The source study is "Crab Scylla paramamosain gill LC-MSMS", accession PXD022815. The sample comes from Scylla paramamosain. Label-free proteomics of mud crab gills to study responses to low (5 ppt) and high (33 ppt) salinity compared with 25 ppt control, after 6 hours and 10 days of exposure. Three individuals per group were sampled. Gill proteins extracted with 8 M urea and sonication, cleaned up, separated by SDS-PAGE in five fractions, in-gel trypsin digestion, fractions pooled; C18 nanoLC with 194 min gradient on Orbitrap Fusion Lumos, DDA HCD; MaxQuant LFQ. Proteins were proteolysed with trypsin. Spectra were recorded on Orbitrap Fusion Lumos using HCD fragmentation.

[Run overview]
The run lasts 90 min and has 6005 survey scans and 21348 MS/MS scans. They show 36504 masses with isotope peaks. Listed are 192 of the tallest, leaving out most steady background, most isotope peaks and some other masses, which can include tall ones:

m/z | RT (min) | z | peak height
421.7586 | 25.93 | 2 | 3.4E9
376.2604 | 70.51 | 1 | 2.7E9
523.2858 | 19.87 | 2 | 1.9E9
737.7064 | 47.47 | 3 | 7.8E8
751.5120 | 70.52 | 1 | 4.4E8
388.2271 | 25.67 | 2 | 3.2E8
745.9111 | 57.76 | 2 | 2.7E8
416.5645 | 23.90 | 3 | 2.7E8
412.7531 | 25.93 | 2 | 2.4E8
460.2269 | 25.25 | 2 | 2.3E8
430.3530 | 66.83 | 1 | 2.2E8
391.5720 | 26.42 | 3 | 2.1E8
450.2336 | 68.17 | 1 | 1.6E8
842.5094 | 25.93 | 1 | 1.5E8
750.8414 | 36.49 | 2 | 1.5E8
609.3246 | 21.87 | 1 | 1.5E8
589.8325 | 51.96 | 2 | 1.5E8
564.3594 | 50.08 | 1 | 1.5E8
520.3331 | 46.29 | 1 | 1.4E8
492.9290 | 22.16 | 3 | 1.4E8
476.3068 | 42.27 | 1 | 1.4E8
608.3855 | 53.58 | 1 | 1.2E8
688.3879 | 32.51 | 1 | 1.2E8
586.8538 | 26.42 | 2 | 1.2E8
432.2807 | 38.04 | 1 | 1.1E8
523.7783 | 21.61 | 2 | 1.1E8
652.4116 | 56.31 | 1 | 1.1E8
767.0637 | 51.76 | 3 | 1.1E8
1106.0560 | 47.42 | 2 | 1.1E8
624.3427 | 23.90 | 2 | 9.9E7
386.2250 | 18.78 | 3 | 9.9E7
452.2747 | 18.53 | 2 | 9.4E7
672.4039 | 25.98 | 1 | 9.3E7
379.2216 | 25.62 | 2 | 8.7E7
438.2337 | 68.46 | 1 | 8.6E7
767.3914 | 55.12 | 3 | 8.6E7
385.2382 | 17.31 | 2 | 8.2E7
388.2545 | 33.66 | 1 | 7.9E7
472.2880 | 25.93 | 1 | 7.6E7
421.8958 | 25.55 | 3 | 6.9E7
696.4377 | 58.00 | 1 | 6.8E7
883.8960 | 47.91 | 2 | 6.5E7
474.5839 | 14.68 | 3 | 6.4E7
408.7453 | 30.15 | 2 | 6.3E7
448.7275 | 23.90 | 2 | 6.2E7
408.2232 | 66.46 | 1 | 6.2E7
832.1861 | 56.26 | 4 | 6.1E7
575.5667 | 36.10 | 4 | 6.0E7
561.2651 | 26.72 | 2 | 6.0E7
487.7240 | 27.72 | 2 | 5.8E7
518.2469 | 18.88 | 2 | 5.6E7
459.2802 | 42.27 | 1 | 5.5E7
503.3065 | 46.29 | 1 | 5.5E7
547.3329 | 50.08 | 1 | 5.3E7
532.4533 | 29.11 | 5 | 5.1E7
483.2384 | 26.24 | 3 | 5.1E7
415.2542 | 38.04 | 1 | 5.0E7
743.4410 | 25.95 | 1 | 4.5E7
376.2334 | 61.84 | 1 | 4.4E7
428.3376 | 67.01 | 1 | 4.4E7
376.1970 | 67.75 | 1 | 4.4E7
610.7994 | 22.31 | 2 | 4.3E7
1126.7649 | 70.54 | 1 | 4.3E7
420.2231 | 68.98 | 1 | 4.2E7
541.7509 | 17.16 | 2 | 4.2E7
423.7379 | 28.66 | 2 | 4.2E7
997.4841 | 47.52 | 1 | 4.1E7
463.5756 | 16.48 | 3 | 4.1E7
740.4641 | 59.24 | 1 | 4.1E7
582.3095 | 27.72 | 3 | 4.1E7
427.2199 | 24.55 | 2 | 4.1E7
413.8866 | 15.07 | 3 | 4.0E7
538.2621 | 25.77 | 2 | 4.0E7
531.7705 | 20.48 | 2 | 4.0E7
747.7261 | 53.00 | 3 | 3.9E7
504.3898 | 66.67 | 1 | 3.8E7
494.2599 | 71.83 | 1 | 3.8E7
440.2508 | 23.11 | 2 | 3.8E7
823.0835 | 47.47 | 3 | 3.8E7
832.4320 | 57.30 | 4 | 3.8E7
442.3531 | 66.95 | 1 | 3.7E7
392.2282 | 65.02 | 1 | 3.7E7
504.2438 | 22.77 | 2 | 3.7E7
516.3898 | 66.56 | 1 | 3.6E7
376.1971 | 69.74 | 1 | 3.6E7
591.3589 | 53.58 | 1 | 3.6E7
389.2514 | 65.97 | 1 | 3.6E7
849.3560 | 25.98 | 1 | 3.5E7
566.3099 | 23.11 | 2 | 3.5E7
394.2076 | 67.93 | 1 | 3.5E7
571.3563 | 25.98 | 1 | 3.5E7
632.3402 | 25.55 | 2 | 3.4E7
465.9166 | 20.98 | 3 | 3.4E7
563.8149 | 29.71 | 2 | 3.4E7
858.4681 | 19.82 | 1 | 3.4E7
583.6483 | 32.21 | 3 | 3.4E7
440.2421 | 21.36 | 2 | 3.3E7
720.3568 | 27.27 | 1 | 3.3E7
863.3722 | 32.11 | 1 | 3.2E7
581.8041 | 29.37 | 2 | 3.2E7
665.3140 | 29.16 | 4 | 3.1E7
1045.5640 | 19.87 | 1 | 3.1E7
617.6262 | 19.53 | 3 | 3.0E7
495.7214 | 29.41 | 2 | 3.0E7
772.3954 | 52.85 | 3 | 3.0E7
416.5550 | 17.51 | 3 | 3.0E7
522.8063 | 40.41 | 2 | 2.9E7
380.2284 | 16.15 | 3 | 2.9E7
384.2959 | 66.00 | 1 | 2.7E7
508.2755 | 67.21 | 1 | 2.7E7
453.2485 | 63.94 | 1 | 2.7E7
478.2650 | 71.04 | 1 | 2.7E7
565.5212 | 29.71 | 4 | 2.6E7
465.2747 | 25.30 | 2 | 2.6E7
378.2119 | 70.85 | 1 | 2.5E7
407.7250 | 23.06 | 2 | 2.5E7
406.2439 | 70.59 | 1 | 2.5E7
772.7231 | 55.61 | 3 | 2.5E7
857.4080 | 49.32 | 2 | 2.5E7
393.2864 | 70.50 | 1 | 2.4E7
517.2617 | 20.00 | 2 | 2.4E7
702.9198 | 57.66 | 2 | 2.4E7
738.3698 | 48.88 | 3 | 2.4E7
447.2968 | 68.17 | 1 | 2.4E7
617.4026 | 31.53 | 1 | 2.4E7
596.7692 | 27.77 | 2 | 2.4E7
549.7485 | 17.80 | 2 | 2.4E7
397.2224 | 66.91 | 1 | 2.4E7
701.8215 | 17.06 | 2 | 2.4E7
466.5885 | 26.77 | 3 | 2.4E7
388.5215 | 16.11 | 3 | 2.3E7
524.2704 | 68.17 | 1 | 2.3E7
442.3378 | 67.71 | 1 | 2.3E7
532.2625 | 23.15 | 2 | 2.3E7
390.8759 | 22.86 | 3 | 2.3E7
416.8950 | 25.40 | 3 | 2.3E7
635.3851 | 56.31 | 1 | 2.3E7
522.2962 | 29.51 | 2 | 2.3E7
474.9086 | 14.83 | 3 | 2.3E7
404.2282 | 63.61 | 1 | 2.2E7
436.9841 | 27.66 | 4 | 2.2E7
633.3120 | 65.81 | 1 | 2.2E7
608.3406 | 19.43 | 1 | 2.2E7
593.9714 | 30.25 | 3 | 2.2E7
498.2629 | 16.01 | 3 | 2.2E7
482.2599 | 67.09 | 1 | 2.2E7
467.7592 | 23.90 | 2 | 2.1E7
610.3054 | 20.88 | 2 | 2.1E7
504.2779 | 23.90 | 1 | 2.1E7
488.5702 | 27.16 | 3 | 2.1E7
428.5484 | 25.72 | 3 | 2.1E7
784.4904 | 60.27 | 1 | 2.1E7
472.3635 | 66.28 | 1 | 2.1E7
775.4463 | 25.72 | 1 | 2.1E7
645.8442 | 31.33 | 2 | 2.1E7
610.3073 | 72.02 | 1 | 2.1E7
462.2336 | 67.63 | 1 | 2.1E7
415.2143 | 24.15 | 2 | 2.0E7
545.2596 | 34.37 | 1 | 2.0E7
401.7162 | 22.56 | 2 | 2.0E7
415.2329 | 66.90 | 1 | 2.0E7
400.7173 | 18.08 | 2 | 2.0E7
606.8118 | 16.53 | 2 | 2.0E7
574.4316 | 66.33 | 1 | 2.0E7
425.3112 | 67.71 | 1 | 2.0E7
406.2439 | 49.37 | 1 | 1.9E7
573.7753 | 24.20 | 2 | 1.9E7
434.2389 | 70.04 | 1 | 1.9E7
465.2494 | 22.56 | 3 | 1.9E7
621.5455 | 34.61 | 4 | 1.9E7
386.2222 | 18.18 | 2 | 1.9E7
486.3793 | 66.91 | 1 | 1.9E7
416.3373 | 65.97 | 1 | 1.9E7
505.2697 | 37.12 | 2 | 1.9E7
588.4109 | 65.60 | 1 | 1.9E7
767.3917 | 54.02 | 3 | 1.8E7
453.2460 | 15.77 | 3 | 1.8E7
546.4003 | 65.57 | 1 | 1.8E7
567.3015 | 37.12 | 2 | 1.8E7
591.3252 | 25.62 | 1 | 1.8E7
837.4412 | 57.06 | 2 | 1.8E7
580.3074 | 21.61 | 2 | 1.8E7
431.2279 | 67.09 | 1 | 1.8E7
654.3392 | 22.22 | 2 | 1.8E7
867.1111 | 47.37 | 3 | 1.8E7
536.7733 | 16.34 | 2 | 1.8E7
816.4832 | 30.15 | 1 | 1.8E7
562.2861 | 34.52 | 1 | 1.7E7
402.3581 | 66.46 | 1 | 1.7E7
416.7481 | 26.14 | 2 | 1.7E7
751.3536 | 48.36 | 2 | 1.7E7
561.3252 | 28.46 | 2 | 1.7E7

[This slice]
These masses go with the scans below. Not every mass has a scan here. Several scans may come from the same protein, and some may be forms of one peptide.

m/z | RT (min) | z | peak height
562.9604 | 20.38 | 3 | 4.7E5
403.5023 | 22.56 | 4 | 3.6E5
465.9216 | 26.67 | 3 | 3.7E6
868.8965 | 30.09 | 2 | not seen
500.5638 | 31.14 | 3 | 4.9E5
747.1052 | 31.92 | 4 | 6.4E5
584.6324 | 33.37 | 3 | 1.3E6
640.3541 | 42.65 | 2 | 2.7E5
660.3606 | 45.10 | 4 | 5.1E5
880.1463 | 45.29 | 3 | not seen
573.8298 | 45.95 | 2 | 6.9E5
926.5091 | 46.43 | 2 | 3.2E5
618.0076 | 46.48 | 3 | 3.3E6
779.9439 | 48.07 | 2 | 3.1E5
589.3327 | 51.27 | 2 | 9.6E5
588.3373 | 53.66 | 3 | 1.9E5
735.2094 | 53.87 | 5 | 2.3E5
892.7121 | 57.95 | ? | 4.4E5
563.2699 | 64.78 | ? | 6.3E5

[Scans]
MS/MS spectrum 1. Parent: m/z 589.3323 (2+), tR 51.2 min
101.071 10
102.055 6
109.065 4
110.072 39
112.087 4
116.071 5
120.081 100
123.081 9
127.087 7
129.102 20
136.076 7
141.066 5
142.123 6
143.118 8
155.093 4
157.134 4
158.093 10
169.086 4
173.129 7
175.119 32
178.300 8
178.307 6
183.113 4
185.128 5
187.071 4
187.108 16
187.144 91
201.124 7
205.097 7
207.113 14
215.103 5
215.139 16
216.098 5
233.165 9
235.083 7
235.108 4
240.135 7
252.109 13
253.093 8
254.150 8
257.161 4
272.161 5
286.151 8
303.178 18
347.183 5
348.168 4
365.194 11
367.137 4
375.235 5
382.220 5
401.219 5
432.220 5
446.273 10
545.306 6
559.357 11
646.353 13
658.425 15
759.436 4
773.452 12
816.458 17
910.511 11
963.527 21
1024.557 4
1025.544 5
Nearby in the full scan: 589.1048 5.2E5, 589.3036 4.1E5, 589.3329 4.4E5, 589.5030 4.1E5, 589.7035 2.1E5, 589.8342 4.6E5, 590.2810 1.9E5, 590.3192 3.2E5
Ranked matches:
  TIFGLTLEQR: 99%
Protein: Bifunctional purine biosynthesis protein ATIC (O3P69_017433, A0AAW0TWC8)
What each peak is: {"120.08": "imm F", "187.14": "a2", "175.12": "y1", "963.53": "y8", "303.18": "y2", "816.46": "y7", "215.14": "b2", "646.35": "y5", "158.09": "y1-NH3", "101.07": "imm Q", "286.15": "y2-NH3", "254.15": "int. GLT-H2O", "205.10": "int. FG", "545.31": "y4", "102.06": "imm E", "272.16": "int. GLT", "401.22": "b4-H2O", "432.22": "y3", "759.44": "y6", "112.09": "imm R-NH3"}

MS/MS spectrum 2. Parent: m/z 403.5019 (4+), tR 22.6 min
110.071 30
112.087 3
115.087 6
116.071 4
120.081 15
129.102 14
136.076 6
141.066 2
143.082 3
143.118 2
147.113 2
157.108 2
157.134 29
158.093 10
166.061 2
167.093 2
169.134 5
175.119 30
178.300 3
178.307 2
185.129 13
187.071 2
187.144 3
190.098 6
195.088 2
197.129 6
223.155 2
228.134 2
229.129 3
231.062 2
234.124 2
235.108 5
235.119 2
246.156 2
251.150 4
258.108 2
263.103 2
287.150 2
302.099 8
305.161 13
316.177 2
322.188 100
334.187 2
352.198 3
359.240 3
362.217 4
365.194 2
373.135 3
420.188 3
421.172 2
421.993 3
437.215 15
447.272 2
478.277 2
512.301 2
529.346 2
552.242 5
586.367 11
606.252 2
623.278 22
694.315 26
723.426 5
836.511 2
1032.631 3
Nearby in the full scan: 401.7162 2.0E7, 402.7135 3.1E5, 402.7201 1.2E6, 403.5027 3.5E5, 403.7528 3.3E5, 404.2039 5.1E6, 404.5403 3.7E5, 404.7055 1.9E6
Ranked matches:
  VKTLHPVIHGGILAR: 99%
Protein: Bifunctional purine biosynthesis protein ATIC (O3P69_017433, A0AAW0TWC8)
What each peak is: {"110.07": "imm H", "175.12": "y1", "586.37": "y6", "158.09": "y1-NH3", "723.43": "y7", "362.22": "y7++", "112.09": "imm R-NH3", "359.24": "y3", "1032.63": "y10", "352.20": "int. TLH", "229.13": "y2-NH3", "246.16": "y2", "529.35": "y5", "836.51": "y8", "334.19": "int. HPV", "228.13": "int. GGI", "157.11": "y1-H2O", "365.19": "int. IHGG", "447.27": "int. LHPV"}

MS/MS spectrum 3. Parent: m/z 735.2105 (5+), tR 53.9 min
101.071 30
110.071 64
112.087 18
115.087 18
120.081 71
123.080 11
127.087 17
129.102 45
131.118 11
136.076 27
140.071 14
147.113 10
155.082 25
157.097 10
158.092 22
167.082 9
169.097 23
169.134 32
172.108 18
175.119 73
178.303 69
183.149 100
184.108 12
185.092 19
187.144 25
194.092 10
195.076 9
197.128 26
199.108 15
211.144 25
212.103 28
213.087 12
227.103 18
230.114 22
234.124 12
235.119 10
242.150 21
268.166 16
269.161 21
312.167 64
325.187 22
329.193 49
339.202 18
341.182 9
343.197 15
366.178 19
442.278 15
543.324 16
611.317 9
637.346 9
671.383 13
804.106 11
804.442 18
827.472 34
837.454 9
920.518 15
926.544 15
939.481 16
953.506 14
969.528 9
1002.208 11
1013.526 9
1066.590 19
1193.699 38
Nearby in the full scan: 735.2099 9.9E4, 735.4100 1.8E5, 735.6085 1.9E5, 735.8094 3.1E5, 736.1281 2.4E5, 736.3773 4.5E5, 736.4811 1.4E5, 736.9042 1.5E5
Ranked matches:
  VPIQTLPERLDNFPGRGPSFTRPAVVGVQTLPGR: 90%
Protein: Uncharacterized protein (O3P69_007563, A0AAW0UYQ3)
What each peak is: {"175.12": "y1", "120.08": "imm F", "312.17": "y3-NH3", "329.19": "y3", "1193.70": "y12", "827.47": "y8", "169.13": "a2", "101.07": "imm Q", "197.13": "b2", "158.09": "y1-NH3", "325.19": "int. IQT-H2O", "1066.59": "y21-NH3++", "804.44": "y23+++ 13C", "339.20": "int. PIQ", "112.09": "imm R-NH3", "268.17": "int. PAV", "543.32": "y5", "442.28": "y4", "926.54": "y9", "343.20": "int. IQT", "671.38": "y6", "804.11": "y23+++", "611.32": "int. PERLD"}

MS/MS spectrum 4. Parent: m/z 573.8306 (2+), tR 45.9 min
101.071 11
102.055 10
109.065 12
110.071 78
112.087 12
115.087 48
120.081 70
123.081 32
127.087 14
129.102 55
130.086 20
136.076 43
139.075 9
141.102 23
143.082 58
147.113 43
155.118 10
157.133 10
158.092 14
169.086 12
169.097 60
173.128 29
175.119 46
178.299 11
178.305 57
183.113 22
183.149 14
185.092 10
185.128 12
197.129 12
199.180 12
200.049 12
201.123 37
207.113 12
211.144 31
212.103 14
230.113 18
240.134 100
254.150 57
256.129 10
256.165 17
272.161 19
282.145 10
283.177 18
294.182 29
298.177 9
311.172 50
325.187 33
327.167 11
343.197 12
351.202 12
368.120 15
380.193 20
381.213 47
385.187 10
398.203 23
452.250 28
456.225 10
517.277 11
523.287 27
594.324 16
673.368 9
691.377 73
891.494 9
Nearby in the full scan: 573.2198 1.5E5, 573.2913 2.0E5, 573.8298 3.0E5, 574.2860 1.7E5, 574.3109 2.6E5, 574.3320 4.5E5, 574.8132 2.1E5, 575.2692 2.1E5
Ranked matches:
  AALSLPAAASFK: 99%
Protein: Bifunctional purine biosynthesis protein ATIC (O3P69_017433, A0AAW0TWC8)
What each peak is: {"240.13": "int. PAA", "691.38": "y7", "120.08": "imm F", "143.08": "b2", "254.15": "int. ALS-H2O", "129.10": "y1-H2O", "311.17": "int. PAAA", "115.09": "a2", "381.21": "y3", "147.11": "y1", "325.19": "b4-H2O", "294.18": "y2", "452.25": "y4", "523.29": "y5", "398.20": "int. PAAAS", "130.09": "y1-NH3", "272.16": "int. ALS", "230.11": "int. AAS", "256.17": "b3", "594.32": "y6", "212.10": "int. AAS-H2O", "343.20": "b4", "298.18": "int. SLP", "891.49": "y9", "673.37": "y7-H2O"}

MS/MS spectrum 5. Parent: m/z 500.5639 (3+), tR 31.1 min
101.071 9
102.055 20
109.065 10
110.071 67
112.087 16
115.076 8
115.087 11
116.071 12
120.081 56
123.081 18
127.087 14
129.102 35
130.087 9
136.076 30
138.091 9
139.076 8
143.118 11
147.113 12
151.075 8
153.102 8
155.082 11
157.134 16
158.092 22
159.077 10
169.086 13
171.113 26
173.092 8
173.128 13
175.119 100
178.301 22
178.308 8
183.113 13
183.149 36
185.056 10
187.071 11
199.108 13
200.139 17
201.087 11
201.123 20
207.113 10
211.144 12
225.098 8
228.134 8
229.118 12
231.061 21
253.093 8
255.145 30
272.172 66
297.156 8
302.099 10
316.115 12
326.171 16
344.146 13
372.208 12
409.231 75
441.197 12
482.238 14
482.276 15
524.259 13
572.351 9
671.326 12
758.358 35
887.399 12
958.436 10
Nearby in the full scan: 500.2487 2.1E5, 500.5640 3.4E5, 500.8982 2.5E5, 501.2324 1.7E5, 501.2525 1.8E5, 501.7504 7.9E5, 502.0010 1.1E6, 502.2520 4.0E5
Ranked matches:
  TPLDDAESFDHPR: 99%
Protein: glutaminase (O3P69_016770, A0AAW0SZF9)
What each peak is: {"175.12": "y1", "409.23": "y3", "110.07": "imm H", "272.17": "y2", "120.08": "imm F", "183.15": "int. PL-CO", "758.36": "y6", "255.15": "y2-NH3", "171.11": "a2", "158.09": "y1-NH3", "231.06": "int. DD", "201.12": "int. LD-CO", "102.06": "imm E", "112.09": "imm R-NH3", "326.17": "int. PLD", "524.26": "y4", "199.11": "b2", "344.15": "int. LDD", "887.40": "y7", "229.12": "int. LD", "671.33": "y5", "211.14": "int. PL", "441.20": "int. PLDD", "316.12": "int. DAE", "201.09": "int. AE", "187.07": "int. DA", "958.44": "y8", "159.08": "int. DA-CO", "302.10": "int. DDA", "225.10": "int. DH-CO", "253.09": "int. DH", "173.09": "int. AE-CO"}

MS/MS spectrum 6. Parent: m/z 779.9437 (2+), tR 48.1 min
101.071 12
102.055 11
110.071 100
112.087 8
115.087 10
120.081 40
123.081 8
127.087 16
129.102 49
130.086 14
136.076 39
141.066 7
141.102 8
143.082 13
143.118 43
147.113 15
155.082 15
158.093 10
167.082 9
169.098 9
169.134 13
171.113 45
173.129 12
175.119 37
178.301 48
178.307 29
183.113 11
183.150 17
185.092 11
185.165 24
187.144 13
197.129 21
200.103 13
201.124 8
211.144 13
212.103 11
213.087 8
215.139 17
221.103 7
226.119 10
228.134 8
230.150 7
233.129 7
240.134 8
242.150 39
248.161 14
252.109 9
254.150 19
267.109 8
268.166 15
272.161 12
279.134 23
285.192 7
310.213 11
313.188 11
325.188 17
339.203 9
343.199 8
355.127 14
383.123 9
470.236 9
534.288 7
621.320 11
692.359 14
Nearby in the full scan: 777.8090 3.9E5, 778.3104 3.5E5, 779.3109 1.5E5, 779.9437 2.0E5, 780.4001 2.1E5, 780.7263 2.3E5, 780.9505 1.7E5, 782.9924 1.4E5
Ranked matches:
  GLAAAGLTLVASGGTATK: 90%
Protein: Bifunctional purine biosynthesis protein ATIC (O3P69_017433, A0AAW0TWC8)
What each peak is: {"129.10": "y1-H2O", "171.11": "b2", "143.12": "a2", "242.15": "b3", "254.15": "int. GLT-H2O", "147.11": "y1", "692.36": "y8", "248.16": "y2", "130.09": "y1-NH3", "200.10": "int. AAG", "272.16": "int. GLT", "621.32": "y7", "313.19": "b4", "343.20": "int. AGLT", "230.15": "y2-H2O", "285.19": "a4", "534.29": "y6"}

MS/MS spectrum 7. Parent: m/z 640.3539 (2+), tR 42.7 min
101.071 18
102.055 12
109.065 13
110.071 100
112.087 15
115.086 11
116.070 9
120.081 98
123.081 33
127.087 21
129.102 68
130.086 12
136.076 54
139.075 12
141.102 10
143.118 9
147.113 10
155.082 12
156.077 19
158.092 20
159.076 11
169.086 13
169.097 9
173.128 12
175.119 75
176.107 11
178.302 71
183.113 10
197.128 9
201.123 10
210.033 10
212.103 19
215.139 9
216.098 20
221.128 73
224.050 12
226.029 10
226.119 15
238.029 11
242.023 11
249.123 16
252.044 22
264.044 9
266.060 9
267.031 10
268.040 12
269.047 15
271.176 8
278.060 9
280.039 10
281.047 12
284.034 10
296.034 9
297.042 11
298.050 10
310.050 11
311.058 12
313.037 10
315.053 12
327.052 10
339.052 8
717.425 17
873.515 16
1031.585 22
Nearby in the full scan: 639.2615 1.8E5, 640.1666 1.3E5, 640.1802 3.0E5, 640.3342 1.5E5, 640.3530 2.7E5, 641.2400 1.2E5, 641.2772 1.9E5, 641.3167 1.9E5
Ranked matches:
  TFSAGVSQLTLR: 90%
Protein: Bifunctional purine biosynthesis protein ATIC (O3P69_017433, A0AAW0TWC8)
What each peak is: {"120.08": "imm F", "175.12": "y1", "221.13": "a2", "1031.59": "y10", "216.10": "int. SAG", "158.09": "y1-NH3", "101.07": "imm Q", "717.43": "y6", "249.12": "b2", "873.52": "y8", "112.09": "imm R-NH3", "271.18": "y2-NH3"}

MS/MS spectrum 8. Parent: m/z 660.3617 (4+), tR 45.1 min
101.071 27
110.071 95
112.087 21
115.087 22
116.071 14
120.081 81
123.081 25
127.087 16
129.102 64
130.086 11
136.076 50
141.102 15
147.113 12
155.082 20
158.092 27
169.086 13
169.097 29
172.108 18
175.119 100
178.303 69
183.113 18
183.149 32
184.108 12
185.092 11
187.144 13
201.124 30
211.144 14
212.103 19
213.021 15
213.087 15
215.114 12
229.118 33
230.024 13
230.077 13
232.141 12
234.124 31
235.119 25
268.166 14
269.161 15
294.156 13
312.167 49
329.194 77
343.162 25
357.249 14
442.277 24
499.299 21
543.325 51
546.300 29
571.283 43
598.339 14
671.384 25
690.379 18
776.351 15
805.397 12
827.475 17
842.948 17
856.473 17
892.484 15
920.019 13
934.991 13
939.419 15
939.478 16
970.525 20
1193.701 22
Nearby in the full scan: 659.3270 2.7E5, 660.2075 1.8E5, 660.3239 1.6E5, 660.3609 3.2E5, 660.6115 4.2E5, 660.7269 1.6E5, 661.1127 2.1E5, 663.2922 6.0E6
Compared with scan 3, this peptide measures about 1033.60 Da lighter. Recurring here: that scan's y1, y3, y4, y5, y6, y8 and y12.
Ranked matches:
  LDNFPGRGPSFTRPAVVGVQTLPGR: 99%
Protein: Uncharacterized protein (O3P69_007563, A0AAW0UYQ3)
What each peak is: {"175.12": "y1", "120.08": "imm F", "329.19": "y3", "543.33": "y5", "312.17": "y3-NH3", "229.12": "b2", "201.12": "a2", "158.09": "y1-NH3", "101.07": "imm Q", "671.38": "y6", "343.16": "b3", "442.28": "y4", "1193.70": "y12", "112.09": "imm R-NH3", "827.48": "y8", "268.17": "int. PAV", "934.99": "b18++", "920.02": "y18++", "215.11": "y2-NH3", "232.14": "y2"}

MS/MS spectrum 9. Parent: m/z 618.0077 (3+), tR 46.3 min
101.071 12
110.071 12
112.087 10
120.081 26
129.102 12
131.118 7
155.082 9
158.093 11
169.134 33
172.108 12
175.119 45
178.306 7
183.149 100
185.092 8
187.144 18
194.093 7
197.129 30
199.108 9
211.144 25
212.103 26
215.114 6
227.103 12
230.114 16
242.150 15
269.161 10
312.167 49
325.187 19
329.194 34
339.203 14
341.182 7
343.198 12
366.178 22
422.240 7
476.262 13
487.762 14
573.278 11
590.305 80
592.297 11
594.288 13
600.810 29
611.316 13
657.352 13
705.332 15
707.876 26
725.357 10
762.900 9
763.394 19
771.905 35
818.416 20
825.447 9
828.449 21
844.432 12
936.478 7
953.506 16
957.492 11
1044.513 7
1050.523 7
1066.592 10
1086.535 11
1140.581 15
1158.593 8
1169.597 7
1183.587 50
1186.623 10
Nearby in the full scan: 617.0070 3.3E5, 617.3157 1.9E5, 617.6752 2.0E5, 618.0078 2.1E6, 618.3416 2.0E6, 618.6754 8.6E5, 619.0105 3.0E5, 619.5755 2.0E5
Compared with scan 3, the neutral mass is about 1820.01 Da lighter. The peaks in common include that scan's b2, y1 and y3.
Ranked matches:
  VPIQTLPERLDNFPGR: 99%
Protein: Uncharacterized protein (O3P69_007563, A0AAW0UYQ3)
What each peak is: {"183.15": "int. PI-CO", "590.31": "y5", "1183.59": "y10-NH3", "312.17": "y3-NH3", "175.12": "y1", "771.91": "y13++", "329.19": "y3", "169.13": "a2", "197.13": "b2", "600.81": "y10++", "707.88": "y12++", "212.10": "int. QT-H2O", "120.08": "imm F", "211.14": "int. PI", "828.45": "y14++", "818.42": "y7", "325.19": "int. IQT-H2O", "763.39": "y13-NH3++", "230.11": "int. QT", "242.15": "int. IQ", "705.33": "y6", "487.76": "y8++", "339.20": "int. PIQ", "611.32": "int. PERLD", "657.35": "y11++", "476.26": "y4", "343.20": "int. IQT", "101.07": "imm Q", "227.10": "int. PE", "158.09": "y1-NH3", "957.49": "y8-NH3", "1086.54": "y9-NH3", "592.30": "y10-NH3++", "573.28": "y5-NH3", "725.36": "int. PERLDN", "112.09": "imm R-NH3", "199.11": "int. PE-CO", "155.08": "int. PG", "762.90": "y13-H2O++", "215.11": "y2-NH3"}

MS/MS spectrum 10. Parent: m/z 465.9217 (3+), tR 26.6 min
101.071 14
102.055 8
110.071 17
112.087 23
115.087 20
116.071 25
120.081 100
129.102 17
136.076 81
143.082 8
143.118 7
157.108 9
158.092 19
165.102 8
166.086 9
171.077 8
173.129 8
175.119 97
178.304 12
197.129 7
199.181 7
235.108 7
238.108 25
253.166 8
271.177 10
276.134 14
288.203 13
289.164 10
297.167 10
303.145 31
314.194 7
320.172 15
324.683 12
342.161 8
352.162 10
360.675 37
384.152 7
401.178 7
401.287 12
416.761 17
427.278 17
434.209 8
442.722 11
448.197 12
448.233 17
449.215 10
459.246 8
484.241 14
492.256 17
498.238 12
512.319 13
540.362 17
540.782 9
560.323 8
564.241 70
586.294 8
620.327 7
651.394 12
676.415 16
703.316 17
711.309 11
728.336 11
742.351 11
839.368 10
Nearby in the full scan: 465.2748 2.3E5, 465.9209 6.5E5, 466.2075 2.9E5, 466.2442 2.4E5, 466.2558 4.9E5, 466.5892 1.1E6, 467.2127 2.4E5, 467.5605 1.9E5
Ranked matches:
  RYREDFQLLR: 98%
Protein: Uncharacterized protein (O3P69_015761, A0AAW0T7B0)
What each peak is: {"120.08": "imm F", "175.12": "y1", "136.08": "imm Y", "564.24": "int. YRED", "360.68": "b5++", "303.15": "b2-NH3", "112.09": "imm R-NH3", "158.09": "y1-NH3", "703.32": "b5-NH3", "676.42": "y5", "320.17": "b2", "101.07": "imm Q", "276.13": "int. FQ", "512.32": "y4-NH3", "288.20": "y2", "401.29": "y3", "498.24": "b7++", "271.18": "y2-NH3", "449.22": "int. YRE", "352.16": "b5-NH3++", "157.11": "y1-H2O", "102.06": "imm E", "459.25": "b3-NH3", "434.21": "b6++", "620.33": "y9++", "401.18": "int. RED"}

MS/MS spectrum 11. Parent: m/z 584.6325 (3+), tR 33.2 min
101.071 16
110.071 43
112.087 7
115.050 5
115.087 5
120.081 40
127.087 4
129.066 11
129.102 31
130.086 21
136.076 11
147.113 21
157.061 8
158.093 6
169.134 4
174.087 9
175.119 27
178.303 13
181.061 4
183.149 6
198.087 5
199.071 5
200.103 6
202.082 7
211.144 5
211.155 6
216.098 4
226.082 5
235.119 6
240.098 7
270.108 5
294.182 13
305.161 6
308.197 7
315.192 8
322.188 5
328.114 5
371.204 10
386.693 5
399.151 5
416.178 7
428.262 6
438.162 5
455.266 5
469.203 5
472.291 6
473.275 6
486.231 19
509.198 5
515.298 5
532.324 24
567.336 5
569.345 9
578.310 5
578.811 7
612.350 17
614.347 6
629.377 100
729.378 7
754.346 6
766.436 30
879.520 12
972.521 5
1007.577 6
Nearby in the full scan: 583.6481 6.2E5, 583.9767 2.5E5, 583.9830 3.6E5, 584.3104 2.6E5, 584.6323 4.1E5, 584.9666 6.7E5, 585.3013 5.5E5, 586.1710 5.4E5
Ranked matches:
  NSQQDTAQIHPPIFR: 99%
Protein: Uncharacterized protein (O3P69_015761, A0AAW0T7B0)
What each peak is: {"629.38": "y5", "110.07": "imm H", "120.08": "imm F", "766.44": "y6", "175.12": "y1", "532.32": "y4", "612.35": "y5-NH3", "101.07": "imm Q", "879.52": "y7", "174.09": "a2", "315.19": "y5++", "112.09": "imm R-NH3", "308.20": "int. PPI", "202.08": "b2", "416.18": "int. QDTA", "235.12": "int. HP", "200.10": "int. AQ", "183.15": "int. PI-CO", "158.09": "y1-NH3", "305.16": "y2-NH3", "1007.58": "y8", "322.19": "y2", "211.14": "int. PI", "455.27": "int. PPIF", "515.30": "y4-NH3", "198.09": "int. SQ-H2O", "216.10": "int. SQ"}

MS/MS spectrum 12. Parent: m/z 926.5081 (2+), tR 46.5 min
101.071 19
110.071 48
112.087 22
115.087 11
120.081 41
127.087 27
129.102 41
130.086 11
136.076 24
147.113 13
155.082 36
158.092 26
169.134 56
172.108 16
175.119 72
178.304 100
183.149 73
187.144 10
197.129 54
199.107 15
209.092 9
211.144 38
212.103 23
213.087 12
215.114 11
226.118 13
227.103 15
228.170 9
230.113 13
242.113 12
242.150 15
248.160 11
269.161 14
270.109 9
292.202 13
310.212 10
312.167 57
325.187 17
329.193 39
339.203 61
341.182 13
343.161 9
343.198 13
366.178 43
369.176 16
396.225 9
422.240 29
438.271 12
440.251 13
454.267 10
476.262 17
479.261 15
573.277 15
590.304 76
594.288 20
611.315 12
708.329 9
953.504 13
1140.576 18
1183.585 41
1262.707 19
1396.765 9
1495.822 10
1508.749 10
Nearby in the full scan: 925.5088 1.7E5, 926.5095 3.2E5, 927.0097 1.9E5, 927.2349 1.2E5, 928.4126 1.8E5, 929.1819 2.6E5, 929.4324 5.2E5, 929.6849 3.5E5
The same neutral mass as scan 9, in a different charge state and at about the same time. Recurring here: scan 9's b2, y1, y3, y4 and y5.
Ranked matches:
  VPIQTLPERLDNFPGR: 90%
Protein: Uncharacterized protein (O3P69_007563, A0AAW0UYQ3)
What each peak is: {"590.30": "y5", "175.12": "y1", "339.20": "int. PIQ", "312.17": "y3-NH3", "169.13": "a2", "197.13": "b2", "1183.59": "y10-NH3", "120.08": "imm F", "329.19": "y3", "158.09": "y1-NH3", "112.09": "imm R-NH3", "1262.71": "b11", "101.07": "imm Q", "476.26": "y4", "325.19": "int. IQT-H2O", "573.28": "y5-NH3", "440.25": "int. PIQT", "343.20": "int. IQT", "292.20": "b3-H2O", "438.27": "b4", "611.32": "int. PERLD", "215.11": "y2-NH3", "310.21": "b3", "343.16": "int. LDN"}

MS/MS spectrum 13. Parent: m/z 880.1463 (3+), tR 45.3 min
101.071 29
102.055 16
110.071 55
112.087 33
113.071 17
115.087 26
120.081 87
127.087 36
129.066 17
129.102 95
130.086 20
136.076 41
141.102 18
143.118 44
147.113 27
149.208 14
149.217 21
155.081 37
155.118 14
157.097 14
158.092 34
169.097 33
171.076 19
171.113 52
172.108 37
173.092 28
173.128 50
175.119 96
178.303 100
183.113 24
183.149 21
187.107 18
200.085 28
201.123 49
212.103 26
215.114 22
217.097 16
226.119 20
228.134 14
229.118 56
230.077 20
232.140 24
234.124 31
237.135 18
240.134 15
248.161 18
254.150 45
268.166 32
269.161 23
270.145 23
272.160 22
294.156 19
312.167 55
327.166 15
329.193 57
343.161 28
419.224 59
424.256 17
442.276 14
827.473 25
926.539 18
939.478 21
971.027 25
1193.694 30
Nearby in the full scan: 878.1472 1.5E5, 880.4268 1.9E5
The same neutral mass as scan 8, in a different charge state and at about the same time. Shared peaks include that scan's b2, b3, y1, y2, y3, y4, y8 and y12.
Ranked matches:
  LDNFPGRGPSFTRPAVVGVQTLPGR: 90%
Protein: Uncharacterized protein (O3P69_007563, A0AAW0UYQ3)
What each peak is: {"175.12": "y1", "120.08": "imm F", "329.19": "y3", "229.12": "b2", "312.17": "y3-NH3", "201.12": "a2", "158.09": "y1-NH3", "112.09": "imm R-NH3", "268.17": "int. PAV", "1193.69": "y12", "101.07": "imm Q", "343.16": "b3", "827.47": "y8", "232.14": "y2", "215.11": "y2-NH3", "926.54": "y9", "424.26": "int. PAVVG", "442.28": "y4"}

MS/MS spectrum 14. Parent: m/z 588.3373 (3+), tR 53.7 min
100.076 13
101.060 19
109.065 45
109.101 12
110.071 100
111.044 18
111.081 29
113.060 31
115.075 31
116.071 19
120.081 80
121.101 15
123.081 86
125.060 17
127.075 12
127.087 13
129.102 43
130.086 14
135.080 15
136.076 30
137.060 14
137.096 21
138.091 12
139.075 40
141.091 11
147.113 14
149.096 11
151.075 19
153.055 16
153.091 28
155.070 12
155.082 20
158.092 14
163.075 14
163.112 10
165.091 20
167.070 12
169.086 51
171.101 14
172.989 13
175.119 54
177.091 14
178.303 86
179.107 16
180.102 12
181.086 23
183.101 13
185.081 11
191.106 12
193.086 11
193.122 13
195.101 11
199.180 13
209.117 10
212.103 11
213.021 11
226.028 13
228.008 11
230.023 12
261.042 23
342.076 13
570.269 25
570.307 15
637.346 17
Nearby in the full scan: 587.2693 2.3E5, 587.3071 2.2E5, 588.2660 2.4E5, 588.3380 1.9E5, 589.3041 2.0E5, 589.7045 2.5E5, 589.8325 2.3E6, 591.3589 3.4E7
Ranked matches: no confident match

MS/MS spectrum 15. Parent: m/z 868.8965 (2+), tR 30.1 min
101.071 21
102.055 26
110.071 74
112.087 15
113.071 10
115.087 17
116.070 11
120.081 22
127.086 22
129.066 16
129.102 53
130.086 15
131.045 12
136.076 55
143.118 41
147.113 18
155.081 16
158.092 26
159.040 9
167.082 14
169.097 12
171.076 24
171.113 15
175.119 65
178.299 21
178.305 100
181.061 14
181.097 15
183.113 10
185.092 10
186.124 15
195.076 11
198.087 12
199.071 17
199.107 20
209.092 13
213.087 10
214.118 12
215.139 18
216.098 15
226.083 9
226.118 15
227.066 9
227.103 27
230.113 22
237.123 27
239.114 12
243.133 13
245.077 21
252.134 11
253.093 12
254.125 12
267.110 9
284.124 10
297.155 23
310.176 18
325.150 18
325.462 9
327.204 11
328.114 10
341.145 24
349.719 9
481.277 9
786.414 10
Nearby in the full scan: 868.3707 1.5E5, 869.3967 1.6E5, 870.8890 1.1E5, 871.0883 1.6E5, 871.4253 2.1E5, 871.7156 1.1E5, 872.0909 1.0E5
Ranked matches: unknown

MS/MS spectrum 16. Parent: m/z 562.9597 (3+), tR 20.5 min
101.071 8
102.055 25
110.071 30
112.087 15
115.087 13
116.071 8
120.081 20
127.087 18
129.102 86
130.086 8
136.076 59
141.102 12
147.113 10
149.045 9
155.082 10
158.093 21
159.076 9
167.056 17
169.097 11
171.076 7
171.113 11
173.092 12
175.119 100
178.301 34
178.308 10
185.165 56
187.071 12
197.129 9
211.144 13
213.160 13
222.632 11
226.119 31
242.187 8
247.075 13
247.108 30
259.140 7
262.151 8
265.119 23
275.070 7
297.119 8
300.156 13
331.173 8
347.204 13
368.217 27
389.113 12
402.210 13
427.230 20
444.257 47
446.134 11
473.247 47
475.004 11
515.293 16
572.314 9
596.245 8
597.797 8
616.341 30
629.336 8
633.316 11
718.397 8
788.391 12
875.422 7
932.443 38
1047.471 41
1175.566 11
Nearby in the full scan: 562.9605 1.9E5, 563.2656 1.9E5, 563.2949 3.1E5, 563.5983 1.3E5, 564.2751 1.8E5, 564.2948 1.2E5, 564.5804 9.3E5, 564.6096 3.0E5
Ranked matches:
  VLGEIKDGSGDTAPATR: 99%
Protein: Bifunctional purine biosynthesis protein ATIC (O3P69_017433, A0AAW0TWC8)
What each peak is: {"175.12": "y1", "185.17": "a2", "444.26": "y4", "1047.47": "y11", "932.44": "y10", "616.34": "y6", "102.06": "imm E", "158.09": "y1-NH3", "427.23": "y4-NH3", "515.29": "y5", "112.09": "imm R-NH3", "213.16": "b2", "347.20": "y3", "300.16": "int. LGE", "788.39": "y8", "222.63": "y4++", "1175.57": "y12", "242.19": "a3", "259.14": "y2-NH3", "875.42": "y9"}

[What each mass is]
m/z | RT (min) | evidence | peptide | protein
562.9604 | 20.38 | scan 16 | VLGEIKDGSGDTAPATR | Bifunctional purine biosynthesis protein ATIC (A0AAW0TWC8)
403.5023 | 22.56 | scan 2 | VKTLHPVIHGGILAR | Bifunctional purine biosynthesis protein ATIC (A0AAW0TWC8)
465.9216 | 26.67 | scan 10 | RYREDFQLLR | Uncharacterized protein (A0AAW0T7B0)
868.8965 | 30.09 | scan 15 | unknown | -
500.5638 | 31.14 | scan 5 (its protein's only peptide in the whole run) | TPLDDAESFDHPR | glutaminase (A0AAW0SZF9) (rests on one peptide)
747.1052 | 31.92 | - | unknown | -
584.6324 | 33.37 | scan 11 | NSQQDTAQIHPPIFR | Uncharacterized protein (A0AAW0T7B0)
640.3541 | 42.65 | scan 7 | TFSAGVSQLTLR | Bifunctional purine biosynthesis protein ATIC (A0AAW0TWC8)
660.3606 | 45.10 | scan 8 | LDNFPGRGPSFTRPAVVGVQTLPGR | Uncharacterized protein (A0AAW0UYQ3)
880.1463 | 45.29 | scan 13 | LDNFPGRGPSFTRPAVVGVQTLPGR | Uncharacterized protein (A0AAW0UYQ3)
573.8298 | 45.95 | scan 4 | AALSLPAAASFK | Bifunctional purine biosynthesis protein ATIC (A0AAW0TWC8)
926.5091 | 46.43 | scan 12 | VPIQTLPERLDNFPGR | Uncharacterized protein (A0AAW0UYQ3)
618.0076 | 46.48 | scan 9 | VPIQTLPERLDNFPGR | Uncharacterized protein (A0AAW0UYQ3)
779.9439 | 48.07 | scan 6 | GLAAAGLTLVASGGTATK | Bifunctional purine biosynthesis protein ATIC (A0AAW0TWC8)
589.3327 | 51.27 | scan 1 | TIFGLTLEQR | Bifunctional purine biosynthesis protein ATIC (A0AAW0TWC8)
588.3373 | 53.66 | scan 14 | unknown | -
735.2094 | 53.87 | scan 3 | VPIQTLPERLDNFPGRGPSFTRPAVVGVQTLPGR | Uncharacterized protein (A0AAW0UYQ3)
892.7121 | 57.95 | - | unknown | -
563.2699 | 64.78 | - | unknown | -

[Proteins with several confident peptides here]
- Scans 1, 2, 4, 6, 7 and 16: 6 peptides of Bifunctional purine biosynthesis protein ATIC (O3P69_017433, A0AAW0TWC8). These scans cover residues 24-41, 66-80, 156-172, 197-208, 256-267 and 380-389 of its 592 residues.
- Scans 3, 8, 9, 12 and 13: 3 peptides of Uncharacterized protein (O3P69_007563, A0AAW0UYQ3). These scans cover residues 21-54 of its 132 residues.
- Scans 10 and 11: 2 peptides of Uncharacterized protein (O3P69_015761, A0AAW0T7B0). These scans cover residues 106-115 and 127-141 of its 389 residues.